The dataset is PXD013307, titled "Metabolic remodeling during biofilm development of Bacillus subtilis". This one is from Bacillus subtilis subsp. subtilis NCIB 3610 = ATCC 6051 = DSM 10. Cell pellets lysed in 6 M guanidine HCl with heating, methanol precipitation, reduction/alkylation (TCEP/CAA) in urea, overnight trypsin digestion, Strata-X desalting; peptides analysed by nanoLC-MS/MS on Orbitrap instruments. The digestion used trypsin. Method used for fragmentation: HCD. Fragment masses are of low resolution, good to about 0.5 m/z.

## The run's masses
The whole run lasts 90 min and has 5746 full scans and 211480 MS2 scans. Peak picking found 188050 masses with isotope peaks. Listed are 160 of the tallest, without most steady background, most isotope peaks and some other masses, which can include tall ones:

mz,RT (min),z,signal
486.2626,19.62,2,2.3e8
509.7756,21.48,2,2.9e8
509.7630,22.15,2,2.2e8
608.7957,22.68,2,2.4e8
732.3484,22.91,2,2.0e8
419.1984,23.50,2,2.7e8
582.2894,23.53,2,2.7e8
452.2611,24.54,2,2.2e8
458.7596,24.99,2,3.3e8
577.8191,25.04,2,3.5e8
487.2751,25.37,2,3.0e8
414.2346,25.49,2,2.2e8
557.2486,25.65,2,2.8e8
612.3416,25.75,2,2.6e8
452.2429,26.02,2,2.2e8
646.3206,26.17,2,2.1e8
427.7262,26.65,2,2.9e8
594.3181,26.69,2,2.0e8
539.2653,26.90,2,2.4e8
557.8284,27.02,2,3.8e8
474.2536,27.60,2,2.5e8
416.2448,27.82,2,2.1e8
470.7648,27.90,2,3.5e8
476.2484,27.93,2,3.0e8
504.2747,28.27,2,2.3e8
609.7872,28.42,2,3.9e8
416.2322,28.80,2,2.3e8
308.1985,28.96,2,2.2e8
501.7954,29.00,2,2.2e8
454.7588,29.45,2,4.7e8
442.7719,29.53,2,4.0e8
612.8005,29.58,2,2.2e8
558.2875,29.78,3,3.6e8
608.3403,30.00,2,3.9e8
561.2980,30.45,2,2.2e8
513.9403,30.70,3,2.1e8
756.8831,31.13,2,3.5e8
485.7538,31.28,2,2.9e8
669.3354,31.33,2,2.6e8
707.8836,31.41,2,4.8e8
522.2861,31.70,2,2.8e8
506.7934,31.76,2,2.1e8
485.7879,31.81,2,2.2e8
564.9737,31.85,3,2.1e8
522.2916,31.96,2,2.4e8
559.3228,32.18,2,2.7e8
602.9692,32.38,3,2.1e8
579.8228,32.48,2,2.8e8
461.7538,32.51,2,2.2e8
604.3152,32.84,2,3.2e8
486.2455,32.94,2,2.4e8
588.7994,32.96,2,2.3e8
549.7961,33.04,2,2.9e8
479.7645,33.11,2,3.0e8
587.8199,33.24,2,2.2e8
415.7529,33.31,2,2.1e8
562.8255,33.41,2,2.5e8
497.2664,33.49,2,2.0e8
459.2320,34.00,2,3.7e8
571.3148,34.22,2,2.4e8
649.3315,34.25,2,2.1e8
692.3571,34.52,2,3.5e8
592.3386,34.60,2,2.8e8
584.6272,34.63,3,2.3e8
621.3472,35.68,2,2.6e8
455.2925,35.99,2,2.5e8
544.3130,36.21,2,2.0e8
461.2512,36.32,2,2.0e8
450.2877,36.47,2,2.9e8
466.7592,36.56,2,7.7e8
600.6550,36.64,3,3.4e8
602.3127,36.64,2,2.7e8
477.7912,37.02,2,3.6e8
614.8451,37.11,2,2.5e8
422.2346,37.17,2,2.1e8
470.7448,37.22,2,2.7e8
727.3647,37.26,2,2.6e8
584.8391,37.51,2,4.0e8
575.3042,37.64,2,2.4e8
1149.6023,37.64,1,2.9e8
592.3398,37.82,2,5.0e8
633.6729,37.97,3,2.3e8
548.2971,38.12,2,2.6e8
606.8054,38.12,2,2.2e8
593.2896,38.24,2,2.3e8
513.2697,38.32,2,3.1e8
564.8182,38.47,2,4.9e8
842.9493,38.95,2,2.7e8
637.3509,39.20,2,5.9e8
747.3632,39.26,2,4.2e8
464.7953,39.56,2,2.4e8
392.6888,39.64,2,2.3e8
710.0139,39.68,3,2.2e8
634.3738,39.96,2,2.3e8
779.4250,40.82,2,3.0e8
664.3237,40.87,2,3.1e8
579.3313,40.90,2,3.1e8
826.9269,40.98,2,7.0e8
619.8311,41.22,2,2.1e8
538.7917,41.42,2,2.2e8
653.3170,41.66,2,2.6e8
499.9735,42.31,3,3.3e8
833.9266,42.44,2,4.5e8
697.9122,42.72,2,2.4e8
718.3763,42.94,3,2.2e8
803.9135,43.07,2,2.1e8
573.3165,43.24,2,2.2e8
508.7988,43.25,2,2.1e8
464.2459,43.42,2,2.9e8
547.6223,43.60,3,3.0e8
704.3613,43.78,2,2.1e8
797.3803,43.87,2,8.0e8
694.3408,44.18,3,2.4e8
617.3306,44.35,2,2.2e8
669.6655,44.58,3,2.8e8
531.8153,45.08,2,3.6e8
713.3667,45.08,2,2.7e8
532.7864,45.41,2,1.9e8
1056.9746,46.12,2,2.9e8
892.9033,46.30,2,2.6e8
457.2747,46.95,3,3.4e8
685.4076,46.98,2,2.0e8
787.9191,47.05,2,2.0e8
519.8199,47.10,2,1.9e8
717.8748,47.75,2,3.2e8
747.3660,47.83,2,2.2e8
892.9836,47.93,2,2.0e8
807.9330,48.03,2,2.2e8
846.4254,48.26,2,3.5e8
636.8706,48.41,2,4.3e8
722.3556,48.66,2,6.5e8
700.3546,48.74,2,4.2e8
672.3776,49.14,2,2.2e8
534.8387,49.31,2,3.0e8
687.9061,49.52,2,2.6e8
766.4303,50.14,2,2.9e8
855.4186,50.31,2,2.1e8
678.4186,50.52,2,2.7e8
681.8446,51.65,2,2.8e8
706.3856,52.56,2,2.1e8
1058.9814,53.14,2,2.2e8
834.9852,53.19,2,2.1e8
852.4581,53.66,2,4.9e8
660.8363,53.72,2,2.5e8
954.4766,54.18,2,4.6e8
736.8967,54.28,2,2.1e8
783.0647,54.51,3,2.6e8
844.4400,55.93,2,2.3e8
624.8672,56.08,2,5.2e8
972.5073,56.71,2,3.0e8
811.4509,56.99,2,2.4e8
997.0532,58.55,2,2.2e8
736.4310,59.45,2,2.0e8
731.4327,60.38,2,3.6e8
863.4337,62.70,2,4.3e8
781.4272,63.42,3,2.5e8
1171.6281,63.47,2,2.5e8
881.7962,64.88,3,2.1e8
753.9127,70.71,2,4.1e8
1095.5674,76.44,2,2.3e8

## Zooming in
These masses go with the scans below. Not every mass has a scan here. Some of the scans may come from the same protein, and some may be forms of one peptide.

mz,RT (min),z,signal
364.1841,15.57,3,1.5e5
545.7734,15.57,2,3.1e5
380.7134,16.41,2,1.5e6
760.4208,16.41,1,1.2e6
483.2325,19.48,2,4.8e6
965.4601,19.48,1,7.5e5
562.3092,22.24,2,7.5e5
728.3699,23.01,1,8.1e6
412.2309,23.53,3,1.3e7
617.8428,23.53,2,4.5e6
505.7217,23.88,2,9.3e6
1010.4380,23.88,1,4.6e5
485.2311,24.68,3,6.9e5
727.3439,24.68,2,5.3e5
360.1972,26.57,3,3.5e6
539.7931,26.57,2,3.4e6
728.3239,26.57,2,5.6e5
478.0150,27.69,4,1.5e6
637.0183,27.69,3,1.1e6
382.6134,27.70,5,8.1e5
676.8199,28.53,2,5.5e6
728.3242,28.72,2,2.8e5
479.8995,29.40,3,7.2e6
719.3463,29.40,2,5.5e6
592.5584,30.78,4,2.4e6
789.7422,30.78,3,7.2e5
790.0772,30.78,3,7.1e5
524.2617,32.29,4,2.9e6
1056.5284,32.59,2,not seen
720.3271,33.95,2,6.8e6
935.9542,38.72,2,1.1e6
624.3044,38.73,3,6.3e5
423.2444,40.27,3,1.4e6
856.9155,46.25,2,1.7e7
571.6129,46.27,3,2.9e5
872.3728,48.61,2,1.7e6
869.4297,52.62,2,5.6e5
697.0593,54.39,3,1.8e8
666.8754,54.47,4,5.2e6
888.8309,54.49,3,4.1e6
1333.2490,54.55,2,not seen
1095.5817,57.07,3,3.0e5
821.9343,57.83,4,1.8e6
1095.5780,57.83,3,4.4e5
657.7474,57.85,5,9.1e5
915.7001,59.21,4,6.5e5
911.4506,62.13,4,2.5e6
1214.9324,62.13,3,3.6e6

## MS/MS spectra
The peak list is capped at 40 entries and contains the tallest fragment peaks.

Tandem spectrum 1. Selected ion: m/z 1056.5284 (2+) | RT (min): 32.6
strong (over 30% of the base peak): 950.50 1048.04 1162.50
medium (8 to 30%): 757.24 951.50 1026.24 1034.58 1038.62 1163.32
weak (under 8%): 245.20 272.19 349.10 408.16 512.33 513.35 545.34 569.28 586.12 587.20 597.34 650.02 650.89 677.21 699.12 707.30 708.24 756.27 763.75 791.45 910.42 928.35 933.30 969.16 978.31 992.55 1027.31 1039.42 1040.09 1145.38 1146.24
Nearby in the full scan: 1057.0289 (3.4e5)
Peptide: RPQNTFATMDHNIPTVNR
Assignment confidence: fairly high, 90%
From: 3-isopropylmalate dehydratase large subunit (leuC, P80858)
Marked peaks: 272.19 [y2-17], 586.12 [y5], 597.34 [b5], 950.50 [y8], 951.50 [y8 isotope], 1145.38 [b10-17], 1162.50 [b10], 1163.32 [b10 isotope]

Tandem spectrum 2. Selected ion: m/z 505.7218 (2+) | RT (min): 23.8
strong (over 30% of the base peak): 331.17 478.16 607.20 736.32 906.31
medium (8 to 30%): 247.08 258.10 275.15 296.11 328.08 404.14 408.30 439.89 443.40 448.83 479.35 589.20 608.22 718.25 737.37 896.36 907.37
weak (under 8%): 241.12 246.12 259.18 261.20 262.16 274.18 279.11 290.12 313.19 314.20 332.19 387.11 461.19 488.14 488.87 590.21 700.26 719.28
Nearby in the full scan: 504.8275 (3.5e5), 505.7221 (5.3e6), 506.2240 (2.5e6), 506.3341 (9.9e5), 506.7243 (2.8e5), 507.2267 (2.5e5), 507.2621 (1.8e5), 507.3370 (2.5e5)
Peptide: NC(+57.02)EEFGVR
Assignment confidence: high, 99%
From: 3-isopropylmalate dehydratase large subunit (leuC, P80858)
Marked peaks: 247.08 [a2], 258.10 [b2-17], 274.18 [y2], 275.15 [b2], 313.19 [y3-18], 314.20 [y3-17], 331.17 [y3], 387.11 [b3-17], 404.14 [b3], 439.89 [y7-18^2], 448.83 [y7^2], 461.19 [y4-17], 478.16 [y4], 479.35 [y4 isotope], 589.20 [y5-18], 607.20 [y5], 608.22 [y5 isotope], 718.25 [y6-18], 736.32 [y6], 896.36 [y7]

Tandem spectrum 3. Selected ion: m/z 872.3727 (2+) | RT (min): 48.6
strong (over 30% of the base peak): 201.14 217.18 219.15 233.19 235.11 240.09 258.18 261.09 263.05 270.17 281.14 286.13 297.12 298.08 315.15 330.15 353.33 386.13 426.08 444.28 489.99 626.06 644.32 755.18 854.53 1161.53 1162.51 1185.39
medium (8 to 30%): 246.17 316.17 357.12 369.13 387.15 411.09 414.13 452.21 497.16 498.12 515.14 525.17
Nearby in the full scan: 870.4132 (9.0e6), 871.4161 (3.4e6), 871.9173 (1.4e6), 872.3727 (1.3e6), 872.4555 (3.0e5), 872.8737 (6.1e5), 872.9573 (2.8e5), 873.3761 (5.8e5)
Peptide: EKQEEDGNGESLFDF
Assignment confidence: fairly high, 90%
From: Uncharacterized protein YwdI (ywdI, P39617)
Marked peaks: 240.09 [b2-18], 258.18 [b2], 281.14 [y2], 369.13 [b3-17], 386.13 [b3], 411.09 [y3-17], 497.16 [b4-18], 498.12 [b4-17], 515.14 [b4], 644.32 [b5]

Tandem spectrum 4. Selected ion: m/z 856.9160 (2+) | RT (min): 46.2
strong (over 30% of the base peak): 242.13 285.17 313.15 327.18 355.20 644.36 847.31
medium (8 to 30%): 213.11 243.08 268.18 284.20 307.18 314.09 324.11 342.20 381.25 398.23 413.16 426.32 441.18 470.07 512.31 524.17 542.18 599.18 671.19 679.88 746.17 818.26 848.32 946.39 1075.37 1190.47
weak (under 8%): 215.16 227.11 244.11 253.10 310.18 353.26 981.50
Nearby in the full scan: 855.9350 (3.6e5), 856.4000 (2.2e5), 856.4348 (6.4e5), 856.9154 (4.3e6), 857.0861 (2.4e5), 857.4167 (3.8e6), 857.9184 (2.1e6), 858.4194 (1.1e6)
Peptide: AGLIAPDEVTFEYC(+57.02)K
Assignment confidence: high, 99%
From: 3-isopropylmalate dehydratase large subunit (leuC, P80858)
Marked peaks: 242.13 [b3], 307.18 [y2], 327.18 [a4], 355.20 [b4], 398.23 [a5], 426.32 [b5], 470.07 [y3], 599.18 [y4], 644.36 [y10^2], 679.88 [y11^2], 746.17 [y5], 847.31 [y6], 848.32 [y6 isotope], 946.39 [y7], 1075.37 [y8], 1190.47 [y9]

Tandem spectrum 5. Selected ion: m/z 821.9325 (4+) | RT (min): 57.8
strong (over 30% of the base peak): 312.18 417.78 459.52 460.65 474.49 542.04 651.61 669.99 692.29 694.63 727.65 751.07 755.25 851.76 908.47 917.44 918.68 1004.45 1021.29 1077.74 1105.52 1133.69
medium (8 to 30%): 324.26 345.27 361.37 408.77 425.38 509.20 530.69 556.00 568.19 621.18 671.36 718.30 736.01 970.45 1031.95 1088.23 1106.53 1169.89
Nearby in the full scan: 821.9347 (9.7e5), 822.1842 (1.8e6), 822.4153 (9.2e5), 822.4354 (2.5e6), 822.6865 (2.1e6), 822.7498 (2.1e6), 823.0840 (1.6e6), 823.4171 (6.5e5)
Peptide: HGEGKPDLLYIDLHLIHEVTSPQAFEGLR
Assignment confidence: high, 99%
From: 3-isopropylmalate dehydratase large subunit (leuC, P80858)
Marked peaks: 345.27 [y3], 361.37 [b7^2], 417.78 [b8^2], 474.49 [b9^2], 509.20 [b5], 556.00 [b10^2], 568.19 [b15^3], 621.18 [y5], 651.61 [b17^3], 669.99 [b12^2], 692.29 [y6], 694.63 [b18^3], 727.65 [b19^3], 736.01 [y13^2], 851.76 [b15^2], 917.44 [y8], 1004.45 [y9], 1031.95 [y18^2 or b18-18^2], 1088.23 [y19^2], 1105.52 [y10], 1106.53 [y10 isotope], 1169.89 [y20^2]

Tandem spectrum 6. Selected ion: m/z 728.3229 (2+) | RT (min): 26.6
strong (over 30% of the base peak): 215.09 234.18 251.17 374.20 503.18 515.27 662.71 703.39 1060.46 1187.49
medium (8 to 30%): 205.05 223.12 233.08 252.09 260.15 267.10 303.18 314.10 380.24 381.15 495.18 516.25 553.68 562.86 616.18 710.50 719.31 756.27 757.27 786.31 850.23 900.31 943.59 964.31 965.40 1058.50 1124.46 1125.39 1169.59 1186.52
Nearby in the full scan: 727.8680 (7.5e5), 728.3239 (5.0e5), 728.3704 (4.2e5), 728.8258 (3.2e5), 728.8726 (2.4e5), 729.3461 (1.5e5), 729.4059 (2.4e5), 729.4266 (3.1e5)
Peptide: MTVC(+57.02)NM(+15.99)SIEAGAR
Assignment confidence: high, 99%
From: 3-isopropylmalate dehydratase large subunit (leuC, P80858)
Marked peaks: 205.05 [a2], 215.09 [b2-18], 233.08 [b2], 303.18 [y3], 314.10 [b3-18], 374.20 [y4], 503.18 [y5], 553.68 [y10-18^2], 562.86 [y10^2], 616.18 [y6], 662.71 [y12^2], 703.39 [y7], 719.31 [precursor-18^2], 964.31 [y9], 1124.46 [y10], 1125.39 [y10 isotope]

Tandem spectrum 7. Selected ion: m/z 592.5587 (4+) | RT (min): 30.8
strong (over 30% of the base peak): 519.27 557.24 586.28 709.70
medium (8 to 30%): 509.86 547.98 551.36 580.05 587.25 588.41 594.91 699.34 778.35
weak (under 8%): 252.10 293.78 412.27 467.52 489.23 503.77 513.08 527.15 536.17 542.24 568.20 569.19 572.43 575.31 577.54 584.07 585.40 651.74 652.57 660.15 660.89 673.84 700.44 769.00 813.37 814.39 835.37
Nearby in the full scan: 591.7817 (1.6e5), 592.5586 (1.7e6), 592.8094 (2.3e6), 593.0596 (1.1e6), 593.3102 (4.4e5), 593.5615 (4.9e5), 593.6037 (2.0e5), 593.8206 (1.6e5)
Peptide: VRRPQNTFATMDHNIPTVNR
Assignment confidence: high, 99%
From: 3-isopropylmalate dehydratase large subunit (leuC, P80858)
Marked peaks: 412.27 [b3], 489.23 [y4], 519.27 [b13^3], 557.24 [b14^3], 568.20 [y5-18], 586.28 [y5], 587.25 [y5 isotope], 594.91 [b15^3], 699.34 [y6], 700.44 [y6 isotope], 709.70 [b12^2], 778.35 [b13^2], 813.37 [y7], 814.39 [y7 isotope]

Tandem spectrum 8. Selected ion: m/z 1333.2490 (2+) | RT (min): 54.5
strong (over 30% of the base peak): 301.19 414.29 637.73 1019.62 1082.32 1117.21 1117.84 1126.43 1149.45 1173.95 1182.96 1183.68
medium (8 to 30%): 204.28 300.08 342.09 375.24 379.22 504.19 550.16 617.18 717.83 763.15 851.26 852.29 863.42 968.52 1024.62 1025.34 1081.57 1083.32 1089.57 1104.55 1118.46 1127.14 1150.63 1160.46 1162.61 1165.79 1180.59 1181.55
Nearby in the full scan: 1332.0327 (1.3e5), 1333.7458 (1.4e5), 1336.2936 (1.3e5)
Peptide: LADLHSVDQGIVHVVGPELGLTLPGK isolated at M+1
Assignment confidence: medium, 80%
Other possibilities: LADLHSVDQ(+0.98)GIVHVVGPELGLTLPGK [very low, 5%]
From: 3-isopropylmalate dehydratase large subunit (leuC, P80858)
Marked peaks, taking the likeliest candidate: 204.28 [y2], 300.08 [b3], 301.19 [y3], 414.29 [y4], 550.16 [b5], 851.26 [b8], 1024.62 [y10], 1081.57 [y11], 1126.43 [y22^2 or b22^2], 1149.45 [b11], 1150.63 [b11 isotope], 1162.61 [y12-18], 1180.59 [y12], 1182.96 [y23^2 or b23^2]

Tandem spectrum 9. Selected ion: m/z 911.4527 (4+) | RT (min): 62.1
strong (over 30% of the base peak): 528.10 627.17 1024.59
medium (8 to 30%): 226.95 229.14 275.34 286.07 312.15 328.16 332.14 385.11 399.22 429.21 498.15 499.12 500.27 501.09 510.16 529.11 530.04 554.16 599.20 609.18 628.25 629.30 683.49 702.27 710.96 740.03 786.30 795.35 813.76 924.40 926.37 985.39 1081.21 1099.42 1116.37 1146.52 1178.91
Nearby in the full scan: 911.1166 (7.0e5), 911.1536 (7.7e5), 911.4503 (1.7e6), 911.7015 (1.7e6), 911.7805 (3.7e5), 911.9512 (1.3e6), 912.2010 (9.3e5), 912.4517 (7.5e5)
Peptide: ISPMVTWGINPGMVLPVDSEVPAPESFSAEDDKK
Assignment confidence: fairly high, 90%
From: 3-isopropylmalate dehydratase large subunit (leuC, P80858)
Marked peaks: 275.34 [y2], 429.21 [b4], 510.16 [b5-18], 528.10 [b5], 529.11 [b5 isotope], 627.17 [y11^2 or b12^2], 710.96 [y13^2], 926.37 [y17^2], 985.39 [b9], 1099.42 [b10]

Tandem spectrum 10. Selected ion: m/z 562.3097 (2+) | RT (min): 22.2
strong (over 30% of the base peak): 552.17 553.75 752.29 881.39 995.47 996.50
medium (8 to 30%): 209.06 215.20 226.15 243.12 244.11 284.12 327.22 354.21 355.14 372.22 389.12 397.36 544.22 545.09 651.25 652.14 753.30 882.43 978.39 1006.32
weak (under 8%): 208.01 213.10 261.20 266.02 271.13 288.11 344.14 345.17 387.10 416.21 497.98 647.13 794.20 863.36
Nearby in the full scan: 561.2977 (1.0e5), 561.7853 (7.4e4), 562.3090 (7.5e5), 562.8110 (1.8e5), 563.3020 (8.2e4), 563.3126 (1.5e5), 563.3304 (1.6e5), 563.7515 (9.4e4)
Peptide: KNETVYTIR
Assignment confidence: high, 99%
From: Regulator of sigma-W protease RasP (rasP, O31754)
Marked peaks: 215.20 [a2], 226.15 [b2-17], 243.12 [b2], 271.13 [y2-17], 288.11 [y2], 344.14 [a3], 354.21 [b3-18], 355.14 [b3-17], 372.22 [b3 or y3-17], 389.12 [y3], 544.22 [a5], 552.17 [y4], 553.75 [precursor-18^2], 651.25 [y5], 652.14 [y5 isotope], 752.29 [y6], 753.30 [y6 isotope], 863.36 [y7-18], 881.39 [y7], 882.43 [y7 isotope], 978.39 [y8-17], 995.47 [y8], 996.50 [y8 isotope]

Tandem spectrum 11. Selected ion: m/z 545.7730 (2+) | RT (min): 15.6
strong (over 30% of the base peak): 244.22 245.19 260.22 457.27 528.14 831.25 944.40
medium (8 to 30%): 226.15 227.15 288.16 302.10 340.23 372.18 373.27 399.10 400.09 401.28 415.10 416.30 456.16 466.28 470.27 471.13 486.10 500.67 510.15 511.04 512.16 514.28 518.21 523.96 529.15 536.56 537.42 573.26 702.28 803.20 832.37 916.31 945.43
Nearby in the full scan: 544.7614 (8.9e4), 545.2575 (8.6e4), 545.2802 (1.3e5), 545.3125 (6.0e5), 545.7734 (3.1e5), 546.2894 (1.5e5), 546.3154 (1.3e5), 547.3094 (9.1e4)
Peptide: TAERDEELK
Assignment confidence: high, 98%
From: Uncharacterized protein YwdI (ywdI, P39617)
Marked peaks: 260.22 [y2], 302.10 [b3], 372.18 [y3-17], 416.30 [b7^2], 518.21 [y4], 573.26 [b5], 702.28 [b6], 831.25 [b7], 832.37 [b7 isotope], 944.40 [b8], 945.43 [b8 isotope]

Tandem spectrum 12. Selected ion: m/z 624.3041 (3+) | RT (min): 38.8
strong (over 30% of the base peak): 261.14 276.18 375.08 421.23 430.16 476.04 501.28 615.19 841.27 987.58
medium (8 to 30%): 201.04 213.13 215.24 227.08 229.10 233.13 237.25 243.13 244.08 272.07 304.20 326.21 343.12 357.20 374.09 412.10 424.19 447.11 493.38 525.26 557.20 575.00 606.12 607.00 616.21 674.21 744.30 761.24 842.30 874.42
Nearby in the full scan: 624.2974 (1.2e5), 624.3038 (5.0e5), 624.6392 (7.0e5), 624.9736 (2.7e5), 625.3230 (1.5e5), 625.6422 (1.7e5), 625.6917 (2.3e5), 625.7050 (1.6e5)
Peptide: SLC(+57.02)DVVLDQPENASAPR
Assignment confidence: high, 99%
From: Uncharacterized protein YwdI (ywdI, P39617)
Marked peaks: 201.04 [b2], 272.07 [y2], 343.12 [y3], 412.10 [y4-18 or y8-18^2], 421.23 [y8^2], 430.16 [y4], 476.04 [b4], 501.28 [y5], 557.20 [b5-18], 575.00 [b5], 615.19 [y6], 616.21 [y6 isotope], 674.21 [b6], 744.30 [y7], 841.27 [y8], 842.30 [y8 isotope]

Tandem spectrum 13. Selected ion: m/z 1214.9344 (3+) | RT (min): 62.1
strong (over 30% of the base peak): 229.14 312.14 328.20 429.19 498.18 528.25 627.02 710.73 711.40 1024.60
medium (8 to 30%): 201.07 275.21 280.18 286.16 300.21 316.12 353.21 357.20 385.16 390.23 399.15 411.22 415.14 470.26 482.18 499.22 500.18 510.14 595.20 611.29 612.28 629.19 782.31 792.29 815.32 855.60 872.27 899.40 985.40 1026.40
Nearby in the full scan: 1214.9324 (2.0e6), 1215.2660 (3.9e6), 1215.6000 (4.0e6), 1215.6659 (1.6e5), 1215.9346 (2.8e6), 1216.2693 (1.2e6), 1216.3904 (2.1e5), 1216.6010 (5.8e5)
The same neutral mass as scan 9, at another charge and at about the same time. The peaks in common include scan 9's b4, b5, b9, y2 and y13^2.
Peptide: ISPMVTWGINPGMVLPVDSEVPAPESFSAEDDKK
Assignment confidence: fairly high, 90%
From: 3-isopropylmalate dehydratase large subunit (leuC, P80858)
Marked peaks: 201.07 [b2], 275.21 [y2], 280.18 [b3-18], 353.21 [y6^2], 390.23 [y3], 411.22 [b4-18], 429.19 [b4], 470.26 [y8^2], 528.25 [b5], 611.29 [b6-18], 627.02 [y11^2], 629.19 [b6], 710.73 [y13^2], 792.29 [y7], 815.32 [b7], 872.27 [b8], 985.40 [b9], 1026.40 [y9]

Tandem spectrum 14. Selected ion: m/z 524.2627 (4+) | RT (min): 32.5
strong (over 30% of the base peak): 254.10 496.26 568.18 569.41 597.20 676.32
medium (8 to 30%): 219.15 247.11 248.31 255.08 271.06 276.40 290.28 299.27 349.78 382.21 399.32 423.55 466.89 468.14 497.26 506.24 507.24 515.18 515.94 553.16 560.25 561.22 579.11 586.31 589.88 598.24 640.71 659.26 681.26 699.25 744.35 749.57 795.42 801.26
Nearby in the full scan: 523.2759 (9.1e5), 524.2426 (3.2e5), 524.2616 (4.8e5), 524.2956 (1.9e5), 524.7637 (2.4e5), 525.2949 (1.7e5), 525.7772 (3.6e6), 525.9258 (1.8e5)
Peptide: RPQNTFATMDHNIPT(-18.01)VNR
Assignment confidence: low, 50%
Other possibilities: RPQNTFATMD(-18.01)HNIPTVNR [very low, 10%]; RPQNTFAT(-18.01)MDHNIPTVNR [very low, 5%]
From: 3-isopropylmalate dehydratase large subunit (leuC, P80858), if the peptide is right
Marked peaks, taking the likeliest candidate: 254.10 [b2], 299.27 [b5^2], 382.21 [b3], 466.89 [y8^2], 496.26 [b4], 497.26 [b4 isotope], 515.18 [b9-18^2 or y9-18^2], 568.18 [y5], 589.88 [y10^2], 597.20 [b5], 676.32 [y12^2], 681.26 [y6], 744.35 [b6], 749.57 [y13^2], 795.42 [y7]

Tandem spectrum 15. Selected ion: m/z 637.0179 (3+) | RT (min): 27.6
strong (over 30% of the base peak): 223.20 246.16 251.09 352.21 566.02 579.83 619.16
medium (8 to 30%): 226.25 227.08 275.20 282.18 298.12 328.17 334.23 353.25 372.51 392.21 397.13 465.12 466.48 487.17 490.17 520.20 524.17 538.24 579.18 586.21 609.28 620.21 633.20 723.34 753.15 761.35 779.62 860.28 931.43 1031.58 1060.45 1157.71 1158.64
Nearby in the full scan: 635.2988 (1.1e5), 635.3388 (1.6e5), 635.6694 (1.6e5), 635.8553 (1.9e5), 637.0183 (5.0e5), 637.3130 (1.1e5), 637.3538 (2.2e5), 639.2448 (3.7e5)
Peptide: TLHISVTPEAVKDENKK
Assignment confidence: high, 99%
From: Regulator of sigma-W protease RasP (rasP, O31754)
Marked peaks: 275.20 [y2], 352.21 [b3], 353.25 [b3 isotope], 465.12 [b4], 466.48 [y8^2], 490.17 [b9^2], 520.20 [y14^3], 566.02 [b11-18^2 or y15^3], 579.18 [y10^2], 633.20 [y5], 723.34 [y13^2], 761.35 [y6], 779.62 [y14^2], 860.28 [y7], 931.43 [y8], 1060.45 [y9]

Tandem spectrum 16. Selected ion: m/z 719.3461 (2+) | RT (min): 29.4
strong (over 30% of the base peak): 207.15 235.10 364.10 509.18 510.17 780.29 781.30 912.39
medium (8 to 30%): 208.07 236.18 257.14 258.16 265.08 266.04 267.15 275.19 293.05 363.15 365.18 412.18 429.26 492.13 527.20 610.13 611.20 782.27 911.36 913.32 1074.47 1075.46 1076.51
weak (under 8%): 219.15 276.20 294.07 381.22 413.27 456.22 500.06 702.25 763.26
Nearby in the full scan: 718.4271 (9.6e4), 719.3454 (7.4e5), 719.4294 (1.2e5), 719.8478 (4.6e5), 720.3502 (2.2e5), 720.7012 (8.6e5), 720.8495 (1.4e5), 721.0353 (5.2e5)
Peptide: AYEYMGLTPHQK
Assignment confidence: high, 99%
From: 3-isopropylmalate dehydratase large subunit (leuC, P80858)
Marked peaks: 207.15 [a2], 235.10 [b2], 257.14 [y2-18], 275.19 [y2], 364.10 [b3], 365.18 [b3 isotope], 412.18 [y3], 413.27 [y3 isotope], 456.22 [y8^2], 492.13 [y4-17], 509.18 [y4], 527.20 [b4], 610.13 [y5], 763.26 [y7-17], 780.29 [y7], 911.36 [y8 or b8-18], 1074.47 [y9]

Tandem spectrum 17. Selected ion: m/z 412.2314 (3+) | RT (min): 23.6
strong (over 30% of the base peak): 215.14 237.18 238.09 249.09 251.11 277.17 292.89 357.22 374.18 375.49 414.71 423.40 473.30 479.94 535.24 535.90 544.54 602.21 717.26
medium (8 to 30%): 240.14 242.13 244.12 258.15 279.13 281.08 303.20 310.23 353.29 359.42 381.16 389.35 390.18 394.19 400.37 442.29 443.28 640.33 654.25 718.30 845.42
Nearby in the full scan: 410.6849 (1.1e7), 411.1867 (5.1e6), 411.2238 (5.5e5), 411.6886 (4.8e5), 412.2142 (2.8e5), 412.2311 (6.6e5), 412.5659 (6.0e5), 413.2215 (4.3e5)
Peptide: FEIKDEVAKR
Assignment confidence: high, 99%
From: 3-isopropylmalate dehydratase large subunit (leuC, P80858)
Marked peaks: 237.18 [y4^2], 240.14 [y6^3], 249.09 [a2], 277.17 [b2], 303.20 [y2], 359.42 [y6^2], 374.18 [y3], 423.40 [y7^2], 473.30 [y4], 479.94 [y8^2], 544.54 [y9^2], 602.21 [y5], 717.26 [y6], 718.30 [y6 isotope], 845.42 [y7]

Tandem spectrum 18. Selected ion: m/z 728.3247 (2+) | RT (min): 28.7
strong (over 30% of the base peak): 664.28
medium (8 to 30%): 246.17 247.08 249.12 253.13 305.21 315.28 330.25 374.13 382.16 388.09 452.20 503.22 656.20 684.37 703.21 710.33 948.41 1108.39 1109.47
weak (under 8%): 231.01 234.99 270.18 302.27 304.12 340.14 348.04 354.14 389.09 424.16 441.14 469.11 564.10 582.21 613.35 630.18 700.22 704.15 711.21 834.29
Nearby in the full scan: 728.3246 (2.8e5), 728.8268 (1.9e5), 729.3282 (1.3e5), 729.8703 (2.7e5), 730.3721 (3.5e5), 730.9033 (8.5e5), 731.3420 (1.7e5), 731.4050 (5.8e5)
Same precursor as scan 6, but 2 min later. A modification may sit on another residue here, which would move the fragments between the two sites. Shared peaks include that scan's y4, y5 and y7.
Peptide: M(+15.99)TVC(+57.02)NMSIEAGAR
Assignment confidence: high, 99%
From: 3-isopropylmalate dehydratase large subunit (leuC, P80858)
Marked peaks: 231.01 [b2-18], 246.17 [y2], 249.12 [b2], 348.04 [b3], 374.13 [y4], 503.22 [y5], 703.21 [y7], 704.15 [y7 isotope], 834.29 [y8], 948.41 [y9], 1108.39 [y10], 1109.47 [y10 isotope]

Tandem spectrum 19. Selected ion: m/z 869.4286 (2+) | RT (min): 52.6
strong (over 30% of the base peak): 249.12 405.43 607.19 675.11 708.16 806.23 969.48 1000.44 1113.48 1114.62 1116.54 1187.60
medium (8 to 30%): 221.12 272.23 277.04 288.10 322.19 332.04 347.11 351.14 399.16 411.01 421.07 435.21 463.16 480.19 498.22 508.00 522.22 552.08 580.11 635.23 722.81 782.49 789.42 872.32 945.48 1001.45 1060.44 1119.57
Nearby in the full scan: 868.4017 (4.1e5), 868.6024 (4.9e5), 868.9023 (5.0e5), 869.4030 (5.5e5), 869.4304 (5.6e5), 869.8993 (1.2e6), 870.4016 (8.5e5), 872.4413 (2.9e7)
Peptide: FGTGYVIEYTGEVFR
Assignment confidence: fairly high, 90%
From: 3-isopropylmalate dehydratase large subunit (leuC, P80858)
Marked peaks: 288.10 [b3-18], 322.19 [y2], 421.07 [y3], 498.22 [a5], 508.00 [b5-18], 607.19 [y5], 708.16 [y6], 1000.44 [y8], 1001.45 [y8 isotope], 1113.48 [y9], 1114.62 [y9 isotope]

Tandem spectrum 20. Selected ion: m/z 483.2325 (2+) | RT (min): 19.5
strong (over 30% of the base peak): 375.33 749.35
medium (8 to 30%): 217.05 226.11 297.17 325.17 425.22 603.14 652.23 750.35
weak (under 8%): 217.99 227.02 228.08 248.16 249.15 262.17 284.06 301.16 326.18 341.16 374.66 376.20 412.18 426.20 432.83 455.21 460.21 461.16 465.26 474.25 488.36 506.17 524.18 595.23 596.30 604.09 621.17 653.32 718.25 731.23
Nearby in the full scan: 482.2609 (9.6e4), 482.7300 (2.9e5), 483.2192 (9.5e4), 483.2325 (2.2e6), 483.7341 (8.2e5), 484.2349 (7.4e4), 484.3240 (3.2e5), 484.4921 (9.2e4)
Peptide: TDPGAVYDK
Assignment confidence: high, 99%
From: 3-isopropylmalate dehydratase large subunit (leuC, P80858)
Marked peaks: 217.05 [b2], 262.17 [y2], 297.17 [b3-17], 375.33 [y7^2], 425.22 [y3], 426.20 [y3 isotope], 524.18 [y4], 595.23 [y5], 596.30 [y5 isotope], 652.23 [y6], 653.32 [y6 isotope], 731.23 [y7-18], 749.35 [y7], 750.35 [y7 isotope]

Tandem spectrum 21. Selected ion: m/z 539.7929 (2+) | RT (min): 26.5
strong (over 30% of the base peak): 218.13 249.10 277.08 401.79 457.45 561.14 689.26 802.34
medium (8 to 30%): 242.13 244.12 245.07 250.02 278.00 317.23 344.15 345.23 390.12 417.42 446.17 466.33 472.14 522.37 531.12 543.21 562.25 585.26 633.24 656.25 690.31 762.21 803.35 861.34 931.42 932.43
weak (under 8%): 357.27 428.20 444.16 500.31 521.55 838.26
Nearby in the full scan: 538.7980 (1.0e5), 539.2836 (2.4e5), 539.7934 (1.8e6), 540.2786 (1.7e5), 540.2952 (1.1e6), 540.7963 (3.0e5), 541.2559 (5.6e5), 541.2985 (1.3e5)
Relative to scan 17, this peptide measures about 156.10 Da lighter. The peaks in common include that scan's b2. Moved by the same mass: scan 17's y3 to 218.13 (y2 here), y4 to 317.23 (y3 here), y5 to 446.17 (y4 here), y6 to 561.14 (y5 here), y7 to 689.26 (y6 here).
Peptide: FEIKDEVAK
Assignment confidence: high, 99%
From: 3-isopropylmalate dehydratase large subunit (leuC, P80858)
Marked peaks: 218.13 [y2], 249.10 [a2], 277.08 [b2], 317.23 [y3], 345.23 [y6^2], 390.12 [b3], 401.79 [y7^2], 428.20 [y4-18], 446.17 [y4], 466.33 [y8^2], 500.31 [b4-18], 543.21 [y5-18], 561.14 [y5], 562.25 [y5 isotope], 633.24 [b5], 689.26 [y6], 690.31 [y6 isotope], 762.21 [b6], 802.34 [y7], 803.35 [y7 isotope], 861.34 [b7], 931.42 [y8], 932.43 [b8]

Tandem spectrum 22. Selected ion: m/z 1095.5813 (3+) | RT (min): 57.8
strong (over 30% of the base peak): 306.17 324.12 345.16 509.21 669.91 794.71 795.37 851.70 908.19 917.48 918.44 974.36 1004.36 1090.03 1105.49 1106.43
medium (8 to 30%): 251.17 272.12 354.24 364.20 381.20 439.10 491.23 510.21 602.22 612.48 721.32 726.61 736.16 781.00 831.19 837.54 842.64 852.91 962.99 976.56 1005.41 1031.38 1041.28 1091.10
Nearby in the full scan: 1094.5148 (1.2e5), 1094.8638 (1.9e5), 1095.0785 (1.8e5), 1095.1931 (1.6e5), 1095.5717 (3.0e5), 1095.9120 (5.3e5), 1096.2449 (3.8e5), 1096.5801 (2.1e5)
The same neutral mass as scan 5, at another charge and at about the same time. Shared peaks include that scan's b5, b12^2, b15^2, y3, y8, y9 and y10.
Peptide: HGEGKPDLLYIDLHLIHEVTSPQAFEGLR
Assignment confidence: fairly high, 90%
From: 3-isopropylmalate dehydratase large subunit (leuC, P80858)
Marked peaks: 324.12 [b3], 345.16 [y3], 381.20 [b4], 491.23 [b5-18], 509.21 [b5], 510.21 [b5 isotope], 612.48 [b11^2], 669.91 [b12^2], 721.32 [b7], 726.61 [b13^2], 794.71 [b14^2], 842.64 [b15-18^2], 851.70 [b15^2], 908.19 [b16^2], 917.48 [y8], 918.44 [y8 isotope], 974.36 [y17^2], 976.56 [b17^2], 1004.36 [y9], 1005.41 [y9 isotope], 1041.28 [b18^2], 1105.49 [y10], 1106.43 [y10 isotope]

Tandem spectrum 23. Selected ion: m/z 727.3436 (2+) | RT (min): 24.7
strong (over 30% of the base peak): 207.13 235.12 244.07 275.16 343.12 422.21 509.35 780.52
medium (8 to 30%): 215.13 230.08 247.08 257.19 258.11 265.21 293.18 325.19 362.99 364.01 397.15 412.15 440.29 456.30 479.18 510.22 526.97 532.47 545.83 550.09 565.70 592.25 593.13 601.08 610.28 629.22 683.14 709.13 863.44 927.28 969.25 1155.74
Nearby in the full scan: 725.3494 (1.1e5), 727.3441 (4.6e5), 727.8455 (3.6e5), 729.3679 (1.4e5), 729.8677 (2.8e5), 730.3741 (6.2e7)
Relative to scan 16, the neutral mass is about 16.00 Da heavier. Shared peaks include scan 16's b2, b3, b4, y2, y3, y4, y5 and y7.
Peptide: AYEYM(+15.99)GLTPHQK
Assignment confidence: high, 99%
From: 3-isopropylmalate dehydratase large subunit (leuC, P80858)
Marked peaks: 207.13 [a2], 235.12 [b2], 257.19 [y2-18], 258.11 [y2-17], 275.16 [y2], 364.01 [b3], 412.15 [y3], 509.35 [y4], 510.22 [y4 isotope], 526.97 [b4], 545.83 [y9^2], 592.25 [y5-18], 610.28 [y5], 780.52 [y7], 927.28 [b8-18 or y8]

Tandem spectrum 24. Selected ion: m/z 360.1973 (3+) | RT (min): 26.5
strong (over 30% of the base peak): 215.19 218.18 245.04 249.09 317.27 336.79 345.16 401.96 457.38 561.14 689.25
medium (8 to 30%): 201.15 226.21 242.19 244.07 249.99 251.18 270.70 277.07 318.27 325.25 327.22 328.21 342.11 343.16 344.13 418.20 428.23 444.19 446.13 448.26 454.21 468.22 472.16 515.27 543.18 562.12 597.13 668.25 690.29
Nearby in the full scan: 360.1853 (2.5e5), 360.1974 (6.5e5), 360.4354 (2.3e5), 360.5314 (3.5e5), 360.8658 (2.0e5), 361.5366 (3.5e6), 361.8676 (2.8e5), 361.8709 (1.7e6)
Same neutral mass as scan 21, in a different charge state and at about the same time. Shared peaks include that scan's b2, y2, y4, y5, y6, y6^2 and y7^2.
Peptide: FEIKDEVAK
Assignment confidence: high, 99%
From: 3-isopropylmalate dehydratase large subunit (leuC, P80858)
Marked peaks: 218.18 [y2], 249.09 [a2], 277.07 [b2], 317.27 [y3 or b5^2], 345.16 [y6^2], 401.96 [y7^2], 446.13 [y4], 561.14 [y5], 562.12 [y5 isotope], 689.25 [y6], 690.29 [y6 isotope]

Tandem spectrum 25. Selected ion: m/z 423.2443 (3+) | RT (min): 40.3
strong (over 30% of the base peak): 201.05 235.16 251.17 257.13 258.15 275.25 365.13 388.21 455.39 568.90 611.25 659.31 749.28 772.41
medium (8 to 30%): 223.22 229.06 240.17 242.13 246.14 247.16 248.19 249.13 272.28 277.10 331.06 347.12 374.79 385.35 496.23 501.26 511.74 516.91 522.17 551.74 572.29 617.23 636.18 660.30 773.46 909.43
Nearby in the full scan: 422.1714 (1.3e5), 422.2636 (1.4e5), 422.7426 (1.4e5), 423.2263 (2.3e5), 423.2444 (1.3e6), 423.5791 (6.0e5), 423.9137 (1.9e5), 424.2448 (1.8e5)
Peptide: MNIHISALIQK
Assignment confidence: high, 99%
From: Uncharacterized protein YwdI (ywdI, P39617)
Marked peaks: 229.06 [b2-17], 246.14 [b2], 251.17 [y4^2], 257.13 [y2-18], 275.25 [y2], 331.06 [a3], 388.21 [y3], 455.39 [y8^2], 496.23 [b4], 501.26 [y4], 511.74 [y9^2], 568.90 [y10^2], 572.29 [y5], 659.31 [y6], 660.30 [y6 isotope], 749.28 [b7-18], 772.41 [y7], 773.46 [y7 isotope], 909.43 [y8]

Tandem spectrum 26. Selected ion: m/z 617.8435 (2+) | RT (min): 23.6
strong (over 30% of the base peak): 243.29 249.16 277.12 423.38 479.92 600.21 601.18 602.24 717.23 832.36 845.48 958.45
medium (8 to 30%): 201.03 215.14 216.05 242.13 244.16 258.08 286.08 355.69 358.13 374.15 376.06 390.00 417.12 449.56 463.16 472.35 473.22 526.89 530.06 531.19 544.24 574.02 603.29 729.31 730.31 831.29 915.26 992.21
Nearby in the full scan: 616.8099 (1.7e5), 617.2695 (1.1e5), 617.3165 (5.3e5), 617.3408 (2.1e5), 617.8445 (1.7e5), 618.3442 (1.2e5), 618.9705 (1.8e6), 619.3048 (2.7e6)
Same neutral mass as scan 17, in a different charge state and at about the same time. Recurring here: scan 17's y3, y4, y5, y6, y7, y7^2, y8^2 and y9^2.
Peptide: FEIKDEVAKR
Assignment confidence: high, 99%
From: 3-isopropylmalate dehydratase large subunit (leuC, P80858)
Marked peaks: 249.16 [a2], 277.12 [b2], 286.08 [y2-17], 374.15 [y3], 390.00 [b3], 423.38 [y7^2], 473.22 [y4], 479.92 [y8^2], 544.24 [y9^2], 602.24 [y5], 603.29 [y5 isotope], 717.23 [y6], 845.48 [y7], 958.45 [y8]

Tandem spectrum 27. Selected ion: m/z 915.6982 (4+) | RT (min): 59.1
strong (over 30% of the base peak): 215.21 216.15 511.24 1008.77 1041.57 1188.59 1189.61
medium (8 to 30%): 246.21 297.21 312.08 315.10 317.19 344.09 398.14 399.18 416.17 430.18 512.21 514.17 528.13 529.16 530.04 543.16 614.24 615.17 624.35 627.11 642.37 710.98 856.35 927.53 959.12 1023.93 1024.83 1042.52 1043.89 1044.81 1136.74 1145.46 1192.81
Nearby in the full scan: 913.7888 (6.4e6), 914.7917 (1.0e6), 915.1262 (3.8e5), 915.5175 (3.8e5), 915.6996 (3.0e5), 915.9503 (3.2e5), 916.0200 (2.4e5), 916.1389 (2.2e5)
Peptide: not identified

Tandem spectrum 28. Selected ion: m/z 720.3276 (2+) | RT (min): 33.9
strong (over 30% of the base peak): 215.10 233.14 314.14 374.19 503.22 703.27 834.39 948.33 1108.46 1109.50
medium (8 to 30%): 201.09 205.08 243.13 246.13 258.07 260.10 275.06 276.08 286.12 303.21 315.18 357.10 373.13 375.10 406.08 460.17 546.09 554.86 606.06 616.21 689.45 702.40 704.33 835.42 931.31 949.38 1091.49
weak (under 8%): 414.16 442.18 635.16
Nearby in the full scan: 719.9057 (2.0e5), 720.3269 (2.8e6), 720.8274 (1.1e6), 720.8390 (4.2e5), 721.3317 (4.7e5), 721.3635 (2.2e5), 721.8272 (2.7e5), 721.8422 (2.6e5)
Against scan 6, this peptide measures about 15.99 Da lighter. Shared peaks include that scan's b2, y3, y4, y5, y6 and y7. Shifted by that mass, divided by the ion's charge: that scan's y9 to 948.33, y10 to 1108.46, y10^2 to 554.86.
Peptide: MTVC(+57.02)NMSIEAGAR
Assignment confidence: high, 99%
From: 3-isopropylmalate dehydratase large subunit (leuC, P80858)
Marked peaks: 205.08 [a2], 215.10 [b2-18], 233.14 [b2], 246.13 [y2], 286.12 [y3-17], 303.21 [y3], 314.14 [b3-18], 357.10 [y4-17], 374.19 [y4], 375.10 [y4 isotope], 503.22 [y5], 554.86 [y10^2], 606.06 [b5], 616.21 [y6], 703.27 [y7], 704.33 [y7 isotope], 834.39 [y8], 835.42 [y8 isotope], 931.31 [y9-17], 948.33 [y9], 949.38 [y9 isotope], 1091.49 [y10-17], 1108.46 [y10], 1109.50 [y10 isotope]

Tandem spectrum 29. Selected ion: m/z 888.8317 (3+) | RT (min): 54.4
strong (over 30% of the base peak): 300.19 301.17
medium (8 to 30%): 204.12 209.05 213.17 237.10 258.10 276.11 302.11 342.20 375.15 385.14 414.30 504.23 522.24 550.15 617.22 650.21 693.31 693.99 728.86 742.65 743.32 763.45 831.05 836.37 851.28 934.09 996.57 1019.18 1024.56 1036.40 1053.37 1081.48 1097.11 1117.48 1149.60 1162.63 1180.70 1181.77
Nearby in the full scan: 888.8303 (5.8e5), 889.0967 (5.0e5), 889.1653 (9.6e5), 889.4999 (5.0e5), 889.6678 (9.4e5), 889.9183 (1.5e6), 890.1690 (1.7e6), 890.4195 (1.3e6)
Peptide: LADLHSVDQGIVHVVGPELGLTLPGK
Assignment confidence: high, 99%
From: 3-isopropylmalate dehydratase large subunit (leuC, P80858)
Marked peaks: 204.12 [y2], 276.11 [b5^2], 300.19 [b3], 301.17 [y3], 414.30 [y4], 522.24 [a5], 550.15 [b5], 693.31 [b13^2], 743.32 [b14^2], 851.28 [b8 or y25^3], 934.09 [b18^2], 1019.18 [b20^2], 1024.56 [y10], 1036.40 [b10], 1081.48 [y11], 1149.60 [b11], 1162.63 [y12-18], 1180.70 [y12], 1181.77 [y12 isotope]

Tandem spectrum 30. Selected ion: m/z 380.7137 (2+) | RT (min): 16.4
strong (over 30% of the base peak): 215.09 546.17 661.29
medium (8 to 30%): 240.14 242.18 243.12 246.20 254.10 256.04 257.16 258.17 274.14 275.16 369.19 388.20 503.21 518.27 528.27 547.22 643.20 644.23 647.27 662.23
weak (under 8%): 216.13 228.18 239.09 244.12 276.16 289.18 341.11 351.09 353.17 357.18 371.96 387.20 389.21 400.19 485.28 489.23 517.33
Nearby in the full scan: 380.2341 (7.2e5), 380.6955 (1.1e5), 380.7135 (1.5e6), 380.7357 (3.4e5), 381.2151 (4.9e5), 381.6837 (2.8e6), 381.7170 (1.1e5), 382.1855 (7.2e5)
Peptide: VDGTLQK
Assignment confidence: high, 99%
From: 3-isopropylmalate dehydratase large subunit (leuC, P80858)
Marked peaks: 215.09 [b2], 254.10 [b3-18], 257.16 [y2-18], 275.16 [y2], 388.20 [y3], 389.21 [y3 isotope], 489.23 [y4], 528.27 [y5-18], 546.17 [y5], 547.22 [y5 isotope], 661.29 [y6], 662.23 [y6 isotope]

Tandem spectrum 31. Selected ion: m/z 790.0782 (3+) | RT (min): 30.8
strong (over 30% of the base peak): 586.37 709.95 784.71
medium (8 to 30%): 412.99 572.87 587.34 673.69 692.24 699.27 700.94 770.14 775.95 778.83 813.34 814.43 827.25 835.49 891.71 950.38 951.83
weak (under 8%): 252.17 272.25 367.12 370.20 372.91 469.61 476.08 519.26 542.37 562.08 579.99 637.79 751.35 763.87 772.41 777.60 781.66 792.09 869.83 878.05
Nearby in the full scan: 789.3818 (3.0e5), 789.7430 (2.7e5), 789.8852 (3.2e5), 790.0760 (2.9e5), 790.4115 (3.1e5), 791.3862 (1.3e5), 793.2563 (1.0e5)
Peptide: VRRPQNTFATMDHNIPTVNR isolated at M+1
Assignment confidence: medium, 70%
Other possibilities: VRRPQN(+0.98)TFATMDHNIPTVNR [very low, 15%]; VRRPQ(+0.98)NTFATMDHNIPTVNR [very low, 5%]
From: 3-isopropylmalate dehydratase large subunit (leuC, P80858)
Marked peaks, taking the likeliest candidate: 370.20 [y3-18], 586.37 [b10^2 or y5], 699.27 [y6], 751.35 [b6], 813.34 [y7], 814.43 [y7 isotope], 891.71 [b15^2], 950.38 [y8]

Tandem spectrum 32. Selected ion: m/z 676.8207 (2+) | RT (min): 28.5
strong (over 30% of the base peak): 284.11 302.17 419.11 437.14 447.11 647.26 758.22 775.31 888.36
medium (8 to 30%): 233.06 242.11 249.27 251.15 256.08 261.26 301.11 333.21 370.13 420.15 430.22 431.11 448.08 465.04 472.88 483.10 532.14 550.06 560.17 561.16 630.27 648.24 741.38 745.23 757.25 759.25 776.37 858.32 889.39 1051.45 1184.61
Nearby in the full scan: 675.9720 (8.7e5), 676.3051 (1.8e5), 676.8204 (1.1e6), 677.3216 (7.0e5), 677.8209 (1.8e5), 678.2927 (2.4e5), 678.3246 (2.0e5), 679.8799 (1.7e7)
Peptide: EGDYIQSINGEK
Assignment confidence: high, 99%
From: Regulator of sigma-W protease RasP (rasP, O31754)
Marked peaks: 284.11 [b3-18], 302.17 [b3], 333.21 [y3], 437.14 [a4], 447.11 [y4], 448.08 [y4 isotope], 465.04 [b4], 550.06 [a5], 560.17 [y5 or b5-18], 630.27 [y6-17], 647.26 [y6], 648.24 [y6 isotope], 757.25 [y7-18], 775.31 [y7], 776.37 [y7 isotope], 888.36 [y8], 889.39 [y8 isotope], 1051.45 [y9]

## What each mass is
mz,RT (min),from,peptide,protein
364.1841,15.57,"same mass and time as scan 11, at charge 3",TAERDEELK,ywdI
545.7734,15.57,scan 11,TAERDEELK,ywdI
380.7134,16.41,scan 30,VDGTLQK,leuC
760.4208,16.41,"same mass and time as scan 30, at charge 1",VDGTLQK,leuC
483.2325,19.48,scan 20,TDPGAVYDK,leuC
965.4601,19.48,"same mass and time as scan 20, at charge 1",TDPGAVYDK,leuC
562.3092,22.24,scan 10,KNETVYTIR,rasP
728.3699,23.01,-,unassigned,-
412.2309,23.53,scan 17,FEIKDEVAKR,leuC
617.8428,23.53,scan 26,FEIKDEVAKR,leuC
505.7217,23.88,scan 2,NC(+57.02)EEFGVR,leuC
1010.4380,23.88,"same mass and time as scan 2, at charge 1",NC(+57.02)EEFGVR,leuC
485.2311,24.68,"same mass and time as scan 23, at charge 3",AYEYM(+15.99)GLTPHQK,leuC
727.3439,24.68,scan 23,AYEYM(+15.99)GLTPHQK,leuC
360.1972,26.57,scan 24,FEIKDEVAK,leuC
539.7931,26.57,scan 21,FEIKDEVAK,leuC
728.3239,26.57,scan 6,MTVC(+57.02)NM(+15.99)SIEAGAR,leuC
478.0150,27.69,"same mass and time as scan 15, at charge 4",TLHISVTPEAVKDENKK,rasP
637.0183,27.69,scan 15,TLHISVTPEAVKDENKK,rasP
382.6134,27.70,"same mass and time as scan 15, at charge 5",TLHISVTPEAVKDENKK,rasP
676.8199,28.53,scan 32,EGDYIQSINGEK,rasP
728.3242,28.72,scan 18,M(+15.99)TVC(+57.02)NMSIEAGAR,leuC
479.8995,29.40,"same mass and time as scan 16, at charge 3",AYEYMGLTPHQK,leuC
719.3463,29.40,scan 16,AYEYMGLTPHQK,leuC
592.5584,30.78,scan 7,VRRPQNTFATMDHNIPTVNR,leuC
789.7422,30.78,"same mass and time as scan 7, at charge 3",VRRPQNTFATMDHNIPTVNR,leuC
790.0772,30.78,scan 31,VRRPQNTFATMDHNIPTVNR isolated at M+1 (uncertain),leuC
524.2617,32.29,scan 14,RPQNTFATMDHNIPT(-18.01)VNR (only a guess),"leuC, if the peptide is right"
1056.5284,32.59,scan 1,RPQNTFATMDHNIPTVNR,leuC
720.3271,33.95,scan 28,MTVC(+57.02)NMSIEAGAR,leuC
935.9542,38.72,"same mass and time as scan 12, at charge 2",SLC(+57.02)DVVLDQPENASAPR,ywdI
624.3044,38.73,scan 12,SLC(+57.02)DVVLDQPENASAPR,ywdI
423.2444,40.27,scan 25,MNIHISALIQK,ywdI
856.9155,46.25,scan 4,AGLIAPDEVTFEYC(+57.02)K,leuC
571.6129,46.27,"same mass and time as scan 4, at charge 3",AGLIAPDEVTFEYC(+57.02)K,leuC
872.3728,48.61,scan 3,EKQEEDGNGESLFDF,ywdI
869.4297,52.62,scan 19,FGTGYVIEYTGEVFR,leuC
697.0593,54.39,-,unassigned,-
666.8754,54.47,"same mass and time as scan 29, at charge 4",LADLHSVDQGIVHVVGPELGLTLPGK,leuC
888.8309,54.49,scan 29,LADLHSVDQGIVHVVGPELGLTLPGK,leuC
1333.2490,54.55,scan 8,LADLHSVDQGIVHVVGPELGLTLPGK isolated at M+1 (uncertain),leuC
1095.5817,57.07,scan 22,HGEGKPDLLYIDLHLIHEVTSPQAFEGLR,leuC
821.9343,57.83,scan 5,HGEGKPDLLYIDLHLIHEVTSPQAFEGLR,leuC
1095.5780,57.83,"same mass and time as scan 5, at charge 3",HGEGKPDLLYIDLHLIHEVTSPQAFEGLR,leuC
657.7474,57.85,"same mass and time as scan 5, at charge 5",HGEGKPDLLYIDLHLIHEVTSPQAFEGLR,leuC
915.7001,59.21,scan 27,unassigned,-
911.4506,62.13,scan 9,ISPMVTWGINPGMVLPVDSEVPAPESFSAEDDKK,leuC
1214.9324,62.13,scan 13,ISPMVTWGINPGMVLPVDSEVPAPESFSAEDDKK,leuC

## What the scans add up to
- Scans 1, 2, 4, 5, 6, 7, 8, 9, 13, 16, 17, 18, 19, 20, 21, 22, 23, 24, 26, 28, 29, 30 and 31: 14 peptides of 3-isopropylmalate dehydratase large subunit (leuC, P80858). These scans cover residues 18-46, 52-81, 89-122, 170-176, 195-209, 217-244, 267-275, 284-317 and 322-333 of its 472 residues. Scan 14 may belong here too.
- Scans 3, 11, 12 and 25: 4 peptides of Uncharacterized protein YwdI (ywdI, P39617). These scans cover residues 1-11, 21-29, 37-53 and 91-105 of its 105 residues.
- Scans 10, 15 and 32: 3 peptides of Regulator of sigma-W protease RasP (rasP, O31754). These scans cover residues 51-59, 222-233 and 262-278 of its 422 residues.